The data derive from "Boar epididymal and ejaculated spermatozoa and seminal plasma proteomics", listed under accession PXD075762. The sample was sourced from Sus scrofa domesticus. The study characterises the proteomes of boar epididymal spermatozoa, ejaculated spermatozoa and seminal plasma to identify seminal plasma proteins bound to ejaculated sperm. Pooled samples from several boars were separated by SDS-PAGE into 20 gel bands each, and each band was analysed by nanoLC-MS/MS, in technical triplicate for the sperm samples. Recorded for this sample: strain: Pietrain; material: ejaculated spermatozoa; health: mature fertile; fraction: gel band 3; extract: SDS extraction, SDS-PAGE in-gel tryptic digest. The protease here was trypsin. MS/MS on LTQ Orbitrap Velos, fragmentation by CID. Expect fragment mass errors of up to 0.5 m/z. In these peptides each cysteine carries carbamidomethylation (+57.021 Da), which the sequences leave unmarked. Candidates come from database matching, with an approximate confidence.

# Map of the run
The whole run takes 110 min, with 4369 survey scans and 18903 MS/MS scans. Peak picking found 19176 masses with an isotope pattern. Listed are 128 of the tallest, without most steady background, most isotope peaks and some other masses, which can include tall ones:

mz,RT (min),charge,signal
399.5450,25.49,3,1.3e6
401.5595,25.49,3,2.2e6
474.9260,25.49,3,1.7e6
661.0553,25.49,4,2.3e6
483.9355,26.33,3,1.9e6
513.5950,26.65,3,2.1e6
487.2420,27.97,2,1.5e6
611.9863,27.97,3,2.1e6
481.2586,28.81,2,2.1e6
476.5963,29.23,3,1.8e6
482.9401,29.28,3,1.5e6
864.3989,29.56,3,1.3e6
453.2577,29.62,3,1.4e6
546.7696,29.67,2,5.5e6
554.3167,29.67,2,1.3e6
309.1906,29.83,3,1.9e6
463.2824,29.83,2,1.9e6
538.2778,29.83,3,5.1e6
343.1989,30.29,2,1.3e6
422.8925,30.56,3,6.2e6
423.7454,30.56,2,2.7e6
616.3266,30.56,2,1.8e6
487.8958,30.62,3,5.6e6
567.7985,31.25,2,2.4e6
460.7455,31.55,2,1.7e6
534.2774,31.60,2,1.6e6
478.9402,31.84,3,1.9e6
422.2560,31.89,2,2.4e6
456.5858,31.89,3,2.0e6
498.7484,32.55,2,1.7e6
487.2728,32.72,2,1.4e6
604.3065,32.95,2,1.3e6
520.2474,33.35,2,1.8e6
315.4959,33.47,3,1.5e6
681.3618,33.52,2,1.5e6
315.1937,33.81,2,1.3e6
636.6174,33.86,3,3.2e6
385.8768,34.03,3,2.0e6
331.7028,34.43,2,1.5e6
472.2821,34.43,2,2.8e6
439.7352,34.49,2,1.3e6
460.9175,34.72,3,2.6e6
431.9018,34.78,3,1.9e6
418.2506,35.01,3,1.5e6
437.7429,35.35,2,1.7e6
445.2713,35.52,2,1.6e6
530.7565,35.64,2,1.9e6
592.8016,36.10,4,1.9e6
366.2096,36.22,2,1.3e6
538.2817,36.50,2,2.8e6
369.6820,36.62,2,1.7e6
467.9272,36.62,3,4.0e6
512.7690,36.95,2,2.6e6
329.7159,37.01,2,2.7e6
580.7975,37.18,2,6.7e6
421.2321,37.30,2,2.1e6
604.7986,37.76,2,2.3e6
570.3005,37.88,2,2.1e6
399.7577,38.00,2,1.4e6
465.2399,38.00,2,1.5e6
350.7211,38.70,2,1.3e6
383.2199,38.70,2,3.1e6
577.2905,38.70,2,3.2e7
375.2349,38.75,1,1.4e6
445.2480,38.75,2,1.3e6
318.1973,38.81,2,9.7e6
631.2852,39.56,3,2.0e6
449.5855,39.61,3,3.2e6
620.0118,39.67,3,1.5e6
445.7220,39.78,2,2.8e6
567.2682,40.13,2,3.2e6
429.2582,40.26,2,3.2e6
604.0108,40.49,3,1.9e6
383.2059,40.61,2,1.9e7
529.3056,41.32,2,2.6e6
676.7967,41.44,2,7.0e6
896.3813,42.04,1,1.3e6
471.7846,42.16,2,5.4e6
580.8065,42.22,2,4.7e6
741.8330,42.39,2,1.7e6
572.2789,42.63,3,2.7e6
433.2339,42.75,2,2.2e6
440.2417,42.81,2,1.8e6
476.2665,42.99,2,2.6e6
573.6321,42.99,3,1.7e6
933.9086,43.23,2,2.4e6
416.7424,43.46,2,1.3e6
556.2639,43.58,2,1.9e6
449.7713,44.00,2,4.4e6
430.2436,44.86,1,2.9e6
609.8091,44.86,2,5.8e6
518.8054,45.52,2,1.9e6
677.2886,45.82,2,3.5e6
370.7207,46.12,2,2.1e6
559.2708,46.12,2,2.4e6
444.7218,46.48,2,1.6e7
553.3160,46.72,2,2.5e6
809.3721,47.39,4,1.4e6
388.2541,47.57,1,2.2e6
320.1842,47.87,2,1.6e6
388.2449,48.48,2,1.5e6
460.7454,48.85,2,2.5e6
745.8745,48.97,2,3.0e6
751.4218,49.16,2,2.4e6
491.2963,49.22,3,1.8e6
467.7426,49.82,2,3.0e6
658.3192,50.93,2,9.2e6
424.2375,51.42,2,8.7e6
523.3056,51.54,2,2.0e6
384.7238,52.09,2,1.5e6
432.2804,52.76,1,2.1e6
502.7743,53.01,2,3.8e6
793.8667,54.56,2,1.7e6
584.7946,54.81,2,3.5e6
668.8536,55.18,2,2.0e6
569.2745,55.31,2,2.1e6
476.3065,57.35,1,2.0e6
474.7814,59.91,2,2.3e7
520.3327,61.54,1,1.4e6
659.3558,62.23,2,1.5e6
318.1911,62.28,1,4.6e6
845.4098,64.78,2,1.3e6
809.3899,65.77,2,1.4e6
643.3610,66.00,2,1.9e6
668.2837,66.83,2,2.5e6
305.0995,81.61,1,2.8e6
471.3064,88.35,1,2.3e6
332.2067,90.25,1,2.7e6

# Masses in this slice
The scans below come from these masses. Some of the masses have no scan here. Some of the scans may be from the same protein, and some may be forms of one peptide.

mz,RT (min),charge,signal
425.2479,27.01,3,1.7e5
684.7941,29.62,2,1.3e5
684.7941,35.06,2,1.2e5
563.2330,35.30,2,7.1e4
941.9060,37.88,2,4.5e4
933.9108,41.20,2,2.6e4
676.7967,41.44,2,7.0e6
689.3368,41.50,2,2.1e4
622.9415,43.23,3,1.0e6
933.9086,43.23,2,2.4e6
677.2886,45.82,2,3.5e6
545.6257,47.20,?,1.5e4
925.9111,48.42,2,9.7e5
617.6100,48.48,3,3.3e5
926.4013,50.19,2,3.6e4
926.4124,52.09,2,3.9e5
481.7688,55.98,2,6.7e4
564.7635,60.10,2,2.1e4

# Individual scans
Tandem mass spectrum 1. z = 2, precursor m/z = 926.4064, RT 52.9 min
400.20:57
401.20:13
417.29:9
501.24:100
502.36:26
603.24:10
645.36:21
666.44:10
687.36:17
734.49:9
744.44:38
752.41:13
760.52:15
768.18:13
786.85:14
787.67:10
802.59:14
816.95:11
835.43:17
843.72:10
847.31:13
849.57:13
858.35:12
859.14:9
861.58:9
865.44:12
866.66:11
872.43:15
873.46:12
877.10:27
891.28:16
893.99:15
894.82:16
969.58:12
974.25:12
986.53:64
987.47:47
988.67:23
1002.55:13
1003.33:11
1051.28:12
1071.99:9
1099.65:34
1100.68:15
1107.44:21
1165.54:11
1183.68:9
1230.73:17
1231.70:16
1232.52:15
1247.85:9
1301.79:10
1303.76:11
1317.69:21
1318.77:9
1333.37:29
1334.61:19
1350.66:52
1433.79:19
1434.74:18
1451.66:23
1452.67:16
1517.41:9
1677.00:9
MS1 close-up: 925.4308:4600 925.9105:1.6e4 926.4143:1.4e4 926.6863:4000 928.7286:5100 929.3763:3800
Leading candidate: M(ox)DASEAMINQGWTPQR at M+1 (confidence 85%)
Peaks accounted for:
400.20 → y3
401.20 → y3 13C
501.24 → y4
502.36 → y4 13C
603.24 → b6-H2O
687.36 → y5
744.44 → y6
752.41 → b7
847.31 → b8-H2O
865.44 → b8
872.43 → y7
969.58 → y8-NH3
986.53 → y8
987.47 → y8 13C
1099.65 → y9
1100.68 → y9 13C
1107.44 → b10
1230.73 → y10
1231.70 → y10 13C
1301.79 → y11
1350.66 → b12
1451.66 → b13
1452.67 → b13 13C

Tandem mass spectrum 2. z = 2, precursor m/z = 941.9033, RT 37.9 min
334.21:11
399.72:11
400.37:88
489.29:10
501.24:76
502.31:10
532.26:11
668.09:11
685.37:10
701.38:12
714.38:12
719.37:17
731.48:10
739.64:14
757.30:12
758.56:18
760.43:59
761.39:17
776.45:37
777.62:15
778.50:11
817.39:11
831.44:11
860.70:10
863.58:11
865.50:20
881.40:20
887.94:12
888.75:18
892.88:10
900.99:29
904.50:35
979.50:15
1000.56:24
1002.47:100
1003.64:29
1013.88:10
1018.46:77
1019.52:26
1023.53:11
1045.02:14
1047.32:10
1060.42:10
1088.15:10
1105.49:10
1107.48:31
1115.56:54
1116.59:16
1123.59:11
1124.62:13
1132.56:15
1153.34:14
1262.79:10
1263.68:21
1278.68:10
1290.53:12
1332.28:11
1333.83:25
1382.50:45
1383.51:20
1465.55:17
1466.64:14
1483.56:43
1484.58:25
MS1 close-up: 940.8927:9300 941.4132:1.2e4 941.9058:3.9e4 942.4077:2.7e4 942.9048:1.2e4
Leading candidate: M(ox)DASEAMINQGW(diox)TPQR (confidence 80%); or MDASEAM(ox)INQGW(diox)TPQR (confidence 10%)
The peaks do not settle the modification site.
Peaks accounted for (best match):
334.21 → b3
400.37 → y3
501.24 → y4
502.31 → y4 13C
532.26 → b5-H2O
701.38 → y5-H2O
719.37 → y5
776.45 → y6
777.62 → y6 13C
865.50 → b8
904.50 → y7
979.50 → b9
1000.56 → y8-H2O
1018.46 → y8
1019.52 → y8 13C
1107.48 → b10
1262.79 → y10
1333.83 → y11
1382.50 → b12
1383.51 → b12 13C
1465.55 → b13-H2O
1483.56 → b13
1484.58 → b13 13C

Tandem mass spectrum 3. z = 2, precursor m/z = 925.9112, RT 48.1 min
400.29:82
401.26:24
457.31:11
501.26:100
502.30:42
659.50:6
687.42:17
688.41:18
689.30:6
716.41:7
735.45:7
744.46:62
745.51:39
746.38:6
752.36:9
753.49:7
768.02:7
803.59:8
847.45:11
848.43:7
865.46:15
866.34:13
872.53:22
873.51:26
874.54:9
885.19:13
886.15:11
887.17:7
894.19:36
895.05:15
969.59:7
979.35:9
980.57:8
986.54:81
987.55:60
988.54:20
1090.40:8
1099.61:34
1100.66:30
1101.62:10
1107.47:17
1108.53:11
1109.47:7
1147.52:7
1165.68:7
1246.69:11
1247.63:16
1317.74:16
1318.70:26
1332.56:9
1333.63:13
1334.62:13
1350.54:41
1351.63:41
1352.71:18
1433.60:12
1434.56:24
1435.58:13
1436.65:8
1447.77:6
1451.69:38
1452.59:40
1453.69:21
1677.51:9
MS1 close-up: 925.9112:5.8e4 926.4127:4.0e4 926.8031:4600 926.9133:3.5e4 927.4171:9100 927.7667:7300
Leading candidate: MDASEAM(ox)INQGWTPQR (confidence 99%)
Peaks accounted for:
400.29 → y3
401.26 → y3 13C
501.26 → y4
502.30 → y4 13C
659.50 → y11²⁺
687.42 → y5
744.46 → y6
745.51 → y6 13C
752.36 → b7
847.45 → b8-H2O
848.43 → b8-H2O 13C
865.46 → b8
872.53 → y7
969.59 → y8-NH3
979.35 → b9
986.54 → y8
987.55 → y8 13C
1090.40 → b10-NH3
1099.61 → y9
1100.66 → y9 13C
1107.47 → b10
1108.53 → b10 13C
1147.52 → b11-NH3
1246.69 → y10
1317.74 → y11
1332.56 → b12-H2O
1333.63 → b12-NH3
1334.62 → b12-NH3 13C
1350.54 → b12
1351.63 → b12 13C
1433.60 → b13-H2O
1434.56 → b13-NH3
1435.58 → b13-NH3 13C
1451.69 → b13
1452.59 → b13 13C

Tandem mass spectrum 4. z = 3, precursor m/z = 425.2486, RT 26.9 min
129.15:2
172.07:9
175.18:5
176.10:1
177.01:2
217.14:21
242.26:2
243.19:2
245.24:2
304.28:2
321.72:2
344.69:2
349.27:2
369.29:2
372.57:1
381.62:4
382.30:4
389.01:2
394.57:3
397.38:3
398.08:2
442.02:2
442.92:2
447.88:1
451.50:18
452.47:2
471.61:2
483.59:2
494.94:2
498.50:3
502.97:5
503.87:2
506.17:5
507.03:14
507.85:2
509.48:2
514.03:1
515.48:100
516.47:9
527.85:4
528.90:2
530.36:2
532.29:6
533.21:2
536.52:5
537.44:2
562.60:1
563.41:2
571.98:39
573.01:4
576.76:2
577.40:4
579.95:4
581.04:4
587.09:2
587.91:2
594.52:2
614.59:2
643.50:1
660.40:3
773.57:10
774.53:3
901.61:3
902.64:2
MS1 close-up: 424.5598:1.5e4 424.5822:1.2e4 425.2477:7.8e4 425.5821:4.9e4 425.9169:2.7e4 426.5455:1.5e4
Leading candidate: MIKKIQDLER (confidence 99%)
Peaks accounted for:
175.18 → y1
217.14 → a2
245.24 → b2
304.28 → y2
451.50 → y7²⁺
507.03 → y8-NH3²⁺
515.48 → y8²⁺
532.29 → y4
533.21 → y4 13C
571.98 → y9²⁺
660.40 → y5
773.57 → y6
774.53 → y6 13C
901.61 → y7
902.64 → y7 13C

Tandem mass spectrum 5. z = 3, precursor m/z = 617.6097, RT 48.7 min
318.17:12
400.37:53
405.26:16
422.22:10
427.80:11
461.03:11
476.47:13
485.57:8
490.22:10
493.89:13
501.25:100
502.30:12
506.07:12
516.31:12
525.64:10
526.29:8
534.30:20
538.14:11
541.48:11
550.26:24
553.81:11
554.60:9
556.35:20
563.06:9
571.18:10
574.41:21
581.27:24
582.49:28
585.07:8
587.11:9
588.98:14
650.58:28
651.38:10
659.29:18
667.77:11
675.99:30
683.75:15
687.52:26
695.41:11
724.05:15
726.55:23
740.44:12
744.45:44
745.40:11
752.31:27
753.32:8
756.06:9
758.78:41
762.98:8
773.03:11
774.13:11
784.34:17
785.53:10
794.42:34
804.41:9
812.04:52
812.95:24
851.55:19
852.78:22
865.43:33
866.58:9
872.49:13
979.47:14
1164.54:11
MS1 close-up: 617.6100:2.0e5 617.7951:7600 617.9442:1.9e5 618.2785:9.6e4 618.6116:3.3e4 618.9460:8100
The same neutral mass as scan 3, in a different charge state. Shared peaks include that scan's b7, b8, b9, y3, y4, y5, y6 and y7.
Leading candidate: MDASEAM(ox)INQGWTPQR (confidence 99%)
Peaks accounted for:
318.17 → b3
400.37 → y3
405.26 → b4
490.22 → b9²⁺
493.89 → y8²⁺
501.25 → y4
502.30 → y4 13C
516.31 → b5-H2O
534.30 → b5
675.99 → b12²⁺
687.52 → y5
724.05 → y12²⁺
726.55 → b13²⁺ or y6-H2O
744.45 → y6
745.40 → y6 13C
752.31 → b7
753.32 → b7 13C
865.43 → b8
866.58 → b8 13C
872.49 → y7
979.47 → b9
1164.54 → b11

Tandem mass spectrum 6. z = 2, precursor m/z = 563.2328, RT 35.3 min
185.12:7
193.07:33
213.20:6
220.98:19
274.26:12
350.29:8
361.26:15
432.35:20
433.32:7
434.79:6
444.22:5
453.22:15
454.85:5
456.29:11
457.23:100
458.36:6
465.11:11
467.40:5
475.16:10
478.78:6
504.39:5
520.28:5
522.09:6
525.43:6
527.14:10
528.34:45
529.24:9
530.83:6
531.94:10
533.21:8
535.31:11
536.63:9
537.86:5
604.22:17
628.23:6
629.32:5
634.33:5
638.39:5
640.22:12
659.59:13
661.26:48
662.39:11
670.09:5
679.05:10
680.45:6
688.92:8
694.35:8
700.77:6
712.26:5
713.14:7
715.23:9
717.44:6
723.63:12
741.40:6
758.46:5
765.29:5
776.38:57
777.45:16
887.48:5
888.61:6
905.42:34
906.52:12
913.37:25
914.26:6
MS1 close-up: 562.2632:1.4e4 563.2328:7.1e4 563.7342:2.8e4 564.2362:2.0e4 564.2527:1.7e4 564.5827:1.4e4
Leading candidate: GYEDGGDAWR (confidence 99%)
Peaks accounted for:
193.07 → a2
220.98 → b2
350.29 → b3
361.26 → y2
432.35 → y3
433.32 → y3 13C
453.22 → y8²⁺
465.11 → b4
522.09 → b5
604.22 → y5
661.26 → y6
662.39 → y6 13C
694.35 → b7
758.46 → y7-H2O
765.29 → b8
776.38 → y7
777.45 → y7 13C
887.48 → y8-H2O
905.42 → y8
906.52 → y8 13C

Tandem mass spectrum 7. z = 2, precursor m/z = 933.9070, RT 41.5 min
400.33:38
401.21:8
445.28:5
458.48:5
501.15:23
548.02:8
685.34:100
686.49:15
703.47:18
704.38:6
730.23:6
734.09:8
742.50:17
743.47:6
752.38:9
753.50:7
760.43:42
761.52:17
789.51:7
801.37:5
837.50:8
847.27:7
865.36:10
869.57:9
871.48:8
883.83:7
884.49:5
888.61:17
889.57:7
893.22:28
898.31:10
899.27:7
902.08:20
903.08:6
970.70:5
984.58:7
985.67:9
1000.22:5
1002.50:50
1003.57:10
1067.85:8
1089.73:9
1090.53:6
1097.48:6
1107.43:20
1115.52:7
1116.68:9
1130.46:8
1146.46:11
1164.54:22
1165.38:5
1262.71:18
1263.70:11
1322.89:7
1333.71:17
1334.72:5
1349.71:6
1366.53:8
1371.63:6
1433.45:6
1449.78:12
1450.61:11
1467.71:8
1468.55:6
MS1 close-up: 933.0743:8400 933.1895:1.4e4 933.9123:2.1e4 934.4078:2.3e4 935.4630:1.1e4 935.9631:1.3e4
Against scan 3, this peptide measures about 15.99 Da heavier. Shared peaks include that scan's b7, b8, b10 and y3. Moved by the same mass: scan 3's b12 to 1366.53, b13 to 1467.71, y5 to 703.47, y6 to 760.43, y7 to 888.61.
Leading candidate: MDASEAM(ox)INQGW(ox)TPQR (confidence 75%)
Peaks accounted for:
400.33 → y3
401.21 → y3 13C
685.34 → y5-H2O
686.49 → y5-H2O 13C
703.47 → y5
704.38 → y5 13C
742.50 → y6-H2O
752.38 → b7
760.43 → y6
761.52 → y6 13C
837.50 → a8
865.36 → b8
871.48 → y7-NH3
888.61 → y7
889.57 → y7 13C
984.58 → y8-H2O
1002.50 → y8
1003.57 → y8 13C
1107.43 → b10
1115.52 → y9
1146.46 → b11-H2O
1164.54 → b11
1165.38 → b11 13C
1262.71 → y10
1263.70 → y10 13C
1333.71 → y11
1334.72 → y11 13C
1349.71 → b12-NH3
1366.53 → b12
1467.71 → b13
1468.55 → b13 13C

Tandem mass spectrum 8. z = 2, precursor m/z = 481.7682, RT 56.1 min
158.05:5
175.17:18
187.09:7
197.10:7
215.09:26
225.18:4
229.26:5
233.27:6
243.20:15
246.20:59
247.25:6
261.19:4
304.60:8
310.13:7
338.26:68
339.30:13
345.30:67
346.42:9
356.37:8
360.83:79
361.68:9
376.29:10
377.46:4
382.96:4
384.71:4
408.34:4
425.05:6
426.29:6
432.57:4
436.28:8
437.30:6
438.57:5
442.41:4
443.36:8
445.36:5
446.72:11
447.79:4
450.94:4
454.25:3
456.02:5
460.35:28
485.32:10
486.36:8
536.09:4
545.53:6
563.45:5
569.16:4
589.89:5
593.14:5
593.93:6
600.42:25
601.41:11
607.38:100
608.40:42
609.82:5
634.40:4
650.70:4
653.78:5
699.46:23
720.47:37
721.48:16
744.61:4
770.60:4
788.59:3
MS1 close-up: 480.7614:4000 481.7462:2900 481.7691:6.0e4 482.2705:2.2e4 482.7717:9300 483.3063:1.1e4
Leading candidate: EILFDVAR (confidence 99%)
Peaks accounted for:
175.17 → y1
215.09 → a2
225.18 → b2-H2O
229.26 → y2-NH3
243.20 → b2
246.20 → y2
338.26 → b3-H2O
345.30 → y3
356.37 → b3
360.83 → y6²⁺
443.36 → y4-NH3
460.35 → y4
485.32 → b4-H2O
600.42 → b5-H2O
601.41 → b5-H2O 13C
607.38 → y5
608.40 → y5 13C
699.46 → b6-H2O
720.47 → y6
721.48 → y6 13C
788.59 → b7

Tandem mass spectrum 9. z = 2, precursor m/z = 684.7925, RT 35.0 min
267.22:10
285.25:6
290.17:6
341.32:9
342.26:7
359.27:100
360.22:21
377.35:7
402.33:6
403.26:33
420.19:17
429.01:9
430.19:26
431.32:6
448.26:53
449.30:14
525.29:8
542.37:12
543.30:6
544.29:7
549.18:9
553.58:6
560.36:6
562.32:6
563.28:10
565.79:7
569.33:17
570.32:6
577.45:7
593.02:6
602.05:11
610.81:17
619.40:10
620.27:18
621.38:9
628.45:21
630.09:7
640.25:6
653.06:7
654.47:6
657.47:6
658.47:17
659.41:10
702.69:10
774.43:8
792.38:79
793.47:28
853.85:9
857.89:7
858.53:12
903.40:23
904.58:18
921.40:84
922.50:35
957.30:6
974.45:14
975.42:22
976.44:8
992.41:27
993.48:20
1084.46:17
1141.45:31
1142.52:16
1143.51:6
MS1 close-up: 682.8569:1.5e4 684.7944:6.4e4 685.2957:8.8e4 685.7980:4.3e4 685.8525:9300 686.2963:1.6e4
Leading candidate: LNGYEDGGDAW(ox)R (confidence 75%)
Peaks accounted for:
267.22 → b3-H2O
285.25 → b3
359.27 → y2-H2O
377.35 → y2
420.19 → a4
430.19 → b4-H2O
448.26 → y3 or b4
560.36 → b5-NH3
562.32 → y10-H2O²⁺
563.28 → y4
619.40 → y11-H2O²⁺
620.27 → y5
621.38 → y5 13C
628.45 → y11²⁺
792.38 → y7
793.47 → y7 13C
903.40 → b9-H2O or y8-H2O
921.40 → y8
922.50 → y8 13C
974.45 → b10-H2O
975.42 → b10-NH3
976.44 → b10-NH3 13C
992.41 → b10
993.48 → b10 13C
1084.46 → y9
1141.45 → y10
1142.52 → y10 13C

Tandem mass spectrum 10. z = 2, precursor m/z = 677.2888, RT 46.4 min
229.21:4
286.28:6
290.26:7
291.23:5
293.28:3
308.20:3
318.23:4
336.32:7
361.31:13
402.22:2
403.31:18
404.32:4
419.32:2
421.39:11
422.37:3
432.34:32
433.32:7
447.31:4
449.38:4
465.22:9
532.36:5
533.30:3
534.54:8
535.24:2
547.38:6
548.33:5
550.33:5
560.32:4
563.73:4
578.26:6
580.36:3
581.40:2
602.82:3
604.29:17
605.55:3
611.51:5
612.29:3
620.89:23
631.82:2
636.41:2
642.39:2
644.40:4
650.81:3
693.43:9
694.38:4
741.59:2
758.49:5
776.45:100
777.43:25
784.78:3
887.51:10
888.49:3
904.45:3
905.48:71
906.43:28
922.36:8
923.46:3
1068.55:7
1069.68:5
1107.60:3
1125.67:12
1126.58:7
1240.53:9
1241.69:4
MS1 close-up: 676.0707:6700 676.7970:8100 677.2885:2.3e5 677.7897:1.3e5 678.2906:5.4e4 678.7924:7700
Relative to scan 6, this peptide measures about 228.11 Da heavier. Shared peaks include scan 6's y2, y3, y5, y7 and y8. Moved by the same mass: scan 6's b2 to 449.38 (b4 here), b3 to 578.26 (b5 here), b4 to 693.43 (b6 here), b7 to 922.36 (b9 here).
Leading candidate: LN(deam)GYEDGGDAWR (confidence 95%)
Peaks accounted for:
229.21 → b2
286.28 → b3
361.31 → y2
421.39 → a4
432.34 → y3
433.32 → y3 13C
449.38 → b4
547.38 → y4
550.33 → a5
560.32 → b5-H2O
578.26 → b5
604.29 → y5
620.89 → y11²⁺
644.40 → y6-NH3
693.43 → b6
694.38 → b6 13C
758.49 → y7-H2O
776.45 → y7
777.43 → y7 13C
887.51 → y8-H2O
904.45 → b9-H2O
905.48 → y8
906.43 → y8 13C
922.36 → b9
923.46 → b9 13C
1068.55 → y9
1069.68 → y9 13C
1107.60 → y10-H2O
1125.67 → y10
1126.58 → y10 13C
1240.53 → y11
1241.69 → y11 13C

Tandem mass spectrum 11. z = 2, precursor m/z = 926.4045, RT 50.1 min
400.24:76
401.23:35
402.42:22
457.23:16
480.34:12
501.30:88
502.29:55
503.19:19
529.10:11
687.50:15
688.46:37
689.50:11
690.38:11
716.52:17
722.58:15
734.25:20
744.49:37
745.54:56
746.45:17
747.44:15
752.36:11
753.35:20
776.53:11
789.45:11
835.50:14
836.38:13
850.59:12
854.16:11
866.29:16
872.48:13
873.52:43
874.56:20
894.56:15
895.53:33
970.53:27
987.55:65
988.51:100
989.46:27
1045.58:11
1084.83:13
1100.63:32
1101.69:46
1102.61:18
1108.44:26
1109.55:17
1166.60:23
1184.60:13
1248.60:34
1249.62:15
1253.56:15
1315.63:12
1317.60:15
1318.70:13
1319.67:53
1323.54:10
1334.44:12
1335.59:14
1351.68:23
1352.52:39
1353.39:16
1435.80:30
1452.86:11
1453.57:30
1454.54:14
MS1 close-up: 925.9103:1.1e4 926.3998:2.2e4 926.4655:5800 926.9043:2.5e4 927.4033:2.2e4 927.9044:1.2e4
Against scan 3, the neutral mass is about 0.99 Da heavier. Shared peaks include scan 3's b7, y3, y4, y5, y6 and y7.
Leading candidate: MDASEAM(ox)IN(deam)QGWTPQR (confidence 60%); or MDASEAM(ox)INQ(deam)GWTPQR (confidence 35%)
The peaks do not settle the modification site.
Peaks accounted for (best match):
400.24 → y3
501.30 → y4
687.50 → y5
734.25 → b7-H2O
744.49 → y6
752.36 → b7
872.48 → y7
970.53 → y8-NH3
987.55 → y8
1100.63 → y9
1108.44 → b10
1109.55 → b10 13C
1351.68 → b12

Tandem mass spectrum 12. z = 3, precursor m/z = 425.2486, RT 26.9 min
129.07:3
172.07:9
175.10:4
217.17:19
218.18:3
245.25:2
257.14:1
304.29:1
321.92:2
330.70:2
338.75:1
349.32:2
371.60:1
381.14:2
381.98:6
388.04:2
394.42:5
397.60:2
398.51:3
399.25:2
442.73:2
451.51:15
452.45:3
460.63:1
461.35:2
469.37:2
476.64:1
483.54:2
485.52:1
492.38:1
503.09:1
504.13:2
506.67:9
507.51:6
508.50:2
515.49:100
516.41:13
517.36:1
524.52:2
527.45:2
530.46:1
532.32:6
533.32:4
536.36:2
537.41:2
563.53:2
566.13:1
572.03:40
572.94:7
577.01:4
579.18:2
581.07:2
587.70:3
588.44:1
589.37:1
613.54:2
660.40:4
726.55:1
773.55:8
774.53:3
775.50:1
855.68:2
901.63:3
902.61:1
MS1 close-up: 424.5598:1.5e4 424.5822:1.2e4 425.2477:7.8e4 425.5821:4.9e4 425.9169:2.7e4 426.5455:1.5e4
Same precursor as scan 4 and at about the same time. The peaks in common include scan 4's y1, y4, y5, y6, y7, y7²⁺, y8²⁺ and y9²⁺.
Leading candidate: MIKKIQDLER (confidence 99%)
Peaks accounted for:
175.10 → y1
217.17 → a2
245.25 → b2
399.25 → y3-H2O
451.51 → y7²⁺
506.67 → y8-H2O²⁺
515.49 → y8²⁺
532.32 → y4
572.03 → y9²⁺
660.40 → y5
773.55 → y6
774.53 → y6 13C
901.63 → y7
902.61 → y7 13C

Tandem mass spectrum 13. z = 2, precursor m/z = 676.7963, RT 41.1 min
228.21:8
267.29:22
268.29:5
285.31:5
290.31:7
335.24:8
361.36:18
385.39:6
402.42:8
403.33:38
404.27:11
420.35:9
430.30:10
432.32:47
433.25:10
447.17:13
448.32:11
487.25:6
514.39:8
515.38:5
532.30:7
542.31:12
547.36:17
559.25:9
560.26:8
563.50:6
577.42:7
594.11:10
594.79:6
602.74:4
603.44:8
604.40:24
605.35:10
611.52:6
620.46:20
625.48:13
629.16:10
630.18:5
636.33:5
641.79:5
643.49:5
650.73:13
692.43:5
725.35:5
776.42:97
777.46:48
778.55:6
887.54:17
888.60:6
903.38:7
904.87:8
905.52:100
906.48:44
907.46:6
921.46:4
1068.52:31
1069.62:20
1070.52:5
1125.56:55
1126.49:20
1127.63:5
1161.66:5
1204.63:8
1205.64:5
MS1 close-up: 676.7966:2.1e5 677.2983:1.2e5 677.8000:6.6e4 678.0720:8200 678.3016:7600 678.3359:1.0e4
Relative to scan 10, the neutral mass is about 0.99 Da lighter. Shared peaks include that scan's y3, y4, y5, y7, y8, y9, y10 and y11²⁺.
Leading candidate: LNGYEDGGDAWR (confidence 99%)
Peaks accounted for:
228.21 → b2
267.29 → b3-H2O
285.31 → b3
361.36 → y2
420.35 → a4
430.30 → b4-H2O
432.32 → y3
433.25 → y3 13C
448.32 → b4
547.36 → y4
559.25 → b5-H2O
563.50 → y10²⁺
577.42 → b5
604.40 → y5
605.35 → y5 13C
620.46 → y11²⁺
643.49 → y6-H2O
692.43 → b6
776.42 → y7
777.46 → y7 13C
887.54 → y8-H2O
888.60 → y8-H2O 13C
903.38 → b9-H2O
905.52 → y8
906.48 → y8 13C
921.46 → b9
1068.52 → y9
1069.62 → y9 13C
1125.56 → y10
1126.49 → y10 13C
1161.66 → b11-NH3

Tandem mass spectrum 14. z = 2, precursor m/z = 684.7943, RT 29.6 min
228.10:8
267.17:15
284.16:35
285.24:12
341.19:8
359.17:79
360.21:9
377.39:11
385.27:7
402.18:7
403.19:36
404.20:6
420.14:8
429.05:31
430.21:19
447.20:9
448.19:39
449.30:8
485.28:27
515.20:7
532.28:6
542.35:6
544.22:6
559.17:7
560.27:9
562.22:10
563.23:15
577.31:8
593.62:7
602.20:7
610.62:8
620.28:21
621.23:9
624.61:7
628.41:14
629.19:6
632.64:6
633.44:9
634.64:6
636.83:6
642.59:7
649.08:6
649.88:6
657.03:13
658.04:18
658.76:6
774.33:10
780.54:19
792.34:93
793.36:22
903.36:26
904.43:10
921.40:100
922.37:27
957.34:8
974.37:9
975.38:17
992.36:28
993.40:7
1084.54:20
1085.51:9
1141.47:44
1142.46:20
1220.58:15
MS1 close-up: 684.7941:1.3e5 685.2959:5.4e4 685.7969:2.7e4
Relative to scan 13, this peptide measures about 16.00 Da heavier. Shared peaks include that scan's b2 and b5. Moved by the same mass: scan 13's y4 to 563.23, y5 to 620.28, y7 to 792.34, y8 to 921.40, y9 to 1084.54.
Leading candidate: LNGYEDGGDAW(ox)R (confidence 75%)
Peaks accounted for:
228.10 → b2
267.17 → b3-H2O
359.17 → y2-H2O
420.14 → a4
448.19 → y3 or b4
559.17 → b5-H2O
560.27 → b5-NH3
563.23 → y4
577.31 → b5
602.20 → y5-H2O
620.28 → y5
621.23 → y5 13C
628.41 → y11²⁺
774.33 → y7-H2O
792.34 → y7
793.36 → y7 13C
903.36 → b9-H2O or y8-H2O
921.40 → y8
922.37 → y8 13C
974.37 → b10-H2O
975.38 → b10-NH3
992.36 → b10
993.40 → b10 13C
1084.54 → y9
1085.51 → y9 13C
1141.47 → y10
1142.46 → y10 13C

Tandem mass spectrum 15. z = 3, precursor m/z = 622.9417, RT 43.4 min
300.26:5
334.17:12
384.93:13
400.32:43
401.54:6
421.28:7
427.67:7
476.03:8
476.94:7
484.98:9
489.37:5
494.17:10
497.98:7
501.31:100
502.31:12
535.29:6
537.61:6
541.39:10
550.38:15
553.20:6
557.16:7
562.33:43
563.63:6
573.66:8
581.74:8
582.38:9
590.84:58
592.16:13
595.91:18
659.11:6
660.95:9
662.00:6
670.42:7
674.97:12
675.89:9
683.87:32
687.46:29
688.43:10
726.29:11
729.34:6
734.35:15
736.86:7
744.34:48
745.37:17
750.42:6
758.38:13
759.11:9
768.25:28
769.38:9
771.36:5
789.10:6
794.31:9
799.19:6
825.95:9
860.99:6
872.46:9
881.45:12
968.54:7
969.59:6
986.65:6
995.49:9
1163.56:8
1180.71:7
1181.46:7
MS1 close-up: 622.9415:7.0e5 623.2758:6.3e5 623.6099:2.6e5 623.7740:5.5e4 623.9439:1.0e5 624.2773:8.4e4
Against scan 3, this peptide measures about 16.00 Da heavier. Shared peaks include that scan's y3, y4, y5, y6, y7 and y8. Moved by the same mass: that scan's b7 to 768.25, b8 to 881.45, b9 to 995.49.
Leading candidate: M(ox)DASEAM(ox)INQGWTPQR (confidence 99%)
Peaks accounted for:
334.17 → b3
384.93 → b7²⁺
400.32 → y3
421.28 → b4
484.98 → y8-H2O²⁺
489.37 → b9-H2O²⁺
494.17 → y8²⁺
501.31 → y4
502.31 → y4 13C
541.39 → y9-H2O²⁺
550.38 → y9²⁺ or b5
562.33 → b10²⁺
590.84 → b11²⁺
670.42 → y5-NH3
674.97 → b12-H2O²⁺
683.87 → b12²⁺
687.46 → y5
688.43 → y5 13C
734.35 → b13²⁺
744.34 → y6
745.37 → y6 13C
758.38 → y13-H2O²⁺
768.25 → b7
769.38 → b7 13C
872.46 → y7
881.45 → b8
968.54 → y8-H2O
986.65 → y8
995.49 → b9

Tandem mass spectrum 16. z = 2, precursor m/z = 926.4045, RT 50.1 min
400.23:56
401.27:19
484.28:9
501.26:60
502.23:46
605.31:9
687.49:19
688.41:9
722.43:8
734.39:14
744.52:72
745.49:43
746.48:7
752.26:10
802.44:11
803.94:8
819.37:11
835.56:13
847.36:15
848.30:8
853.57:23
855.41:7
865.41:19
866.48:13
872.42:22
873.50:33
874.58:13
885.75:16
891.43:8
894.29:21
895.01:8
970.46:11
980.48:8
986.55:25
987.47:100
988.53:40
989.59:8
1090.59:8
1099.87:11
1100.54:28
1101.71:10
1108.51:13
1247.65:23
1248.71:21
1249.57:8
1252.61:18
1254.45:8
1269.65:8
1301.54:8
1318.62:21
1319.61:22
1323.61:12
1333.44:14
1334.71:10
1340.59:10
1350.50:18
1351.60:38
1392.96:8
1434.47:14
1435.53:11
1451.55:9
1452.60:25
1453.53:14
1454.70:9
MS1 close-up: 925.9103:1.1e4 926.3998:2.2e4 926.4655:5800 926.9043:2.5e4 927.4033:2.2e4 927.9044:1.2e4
Against scan 3, this peptide measures about 0.99 Da heavier. Shared peaks include that scan's b7, b8, y3, y4, y5, y6 and y7.
Leading candidate: MDASEAM(ox)IN(deam)QGWTPQR (confidence 90%); or MDASEAM(ox)INQ(deam)GWTPQR (confidence 5%)
The peaks do not settle the modification site.
Peaks accounted for (best match):
400.23 → y3
401.27 → y3 13C
484.28 → y4-NH3
501.26 → y4
605.31 → b6
687.49 → y5
688.41 → y5 13C
744.52 → y6
745.49 → y6 13C
752.26 → b7
847.36 → b8-H2O
848.30 → b8-H2O 13C
855.41 → y7-NH3
865.41 → b8
866.48 → b8 13C
872.42 → y7
970.46 → y8-NH3
980.48 → b9
987.47 → y8
988.53 → y8 13C
1100.54 → y9
1101.71 → y9 13C
1108.51 → b10
1247.65 → y10
1248.71 → y10 13C
1318.62 → y11
1333.44 → b12-H2O
1351.60 → b12
1452.60 → b13
1453.53 → b13 13C

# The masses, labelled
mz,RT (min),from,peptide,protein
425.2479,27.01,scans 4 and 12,MIKKIQDLER,ACE
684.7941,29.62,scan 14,LNGYEDGGDAW(ox)R (uncertain),"ACE, if the peptide is right"
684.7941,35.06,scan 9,LNGYEDGGDAW(ox)R (uncertain),"ACE, if the peptide is right"
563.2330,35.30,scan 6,GYEDGGDAWR,ACE
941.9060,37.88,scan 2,M(ox)DASEAMINQGW(diox)TPQR (site uncertain),ACE
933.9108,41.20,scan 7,MDASEAM(ox)INQGW(ox)TPQR (uncertain),"ACE, if the peptide is right"
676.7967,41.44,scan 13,LNGYEDGGDAWR,ACE
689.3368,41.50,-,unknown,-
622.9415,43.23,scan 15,M(ox)DASEAM(ox)INQGWTPQR,ACE
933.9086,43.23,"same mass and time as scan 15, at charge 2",M(ox)DASEAM(ox)INQGWTPQR,ACE
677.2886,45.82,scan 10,LN(deam)GYEDGGDAWR,ACE
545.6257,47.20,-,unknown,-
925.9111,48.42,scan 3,MDASEAM(ox)INQGWTPQR,ACE
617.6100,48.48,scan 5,MDASEAM(ox)INQGWTPQR,ACE
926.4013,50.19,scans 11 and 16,MDASEAM(ox)IN(deam)QGWTPQR (site uncertain),ACE
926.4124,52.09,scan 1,M(ox)DASEAMINQGWTPQR at M+1,ACE
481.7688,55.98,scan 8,EILFDVAR,T-complex protein 1 subunit zeta-2 (A0A8D0LIV4)
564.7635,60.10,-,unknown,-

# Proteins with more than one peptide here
- Scans 1, 2, 3, 4, 5, 6, 10, 11, 12, 13, 15 and 16: 4 peptides of Angiotensin-converting enzyme (ACE, F1RRW5). These scans cover residues 723-732, 818-829 and 907-922 of its 1309 residues. Scans 7, 9 and 14 may belong here too.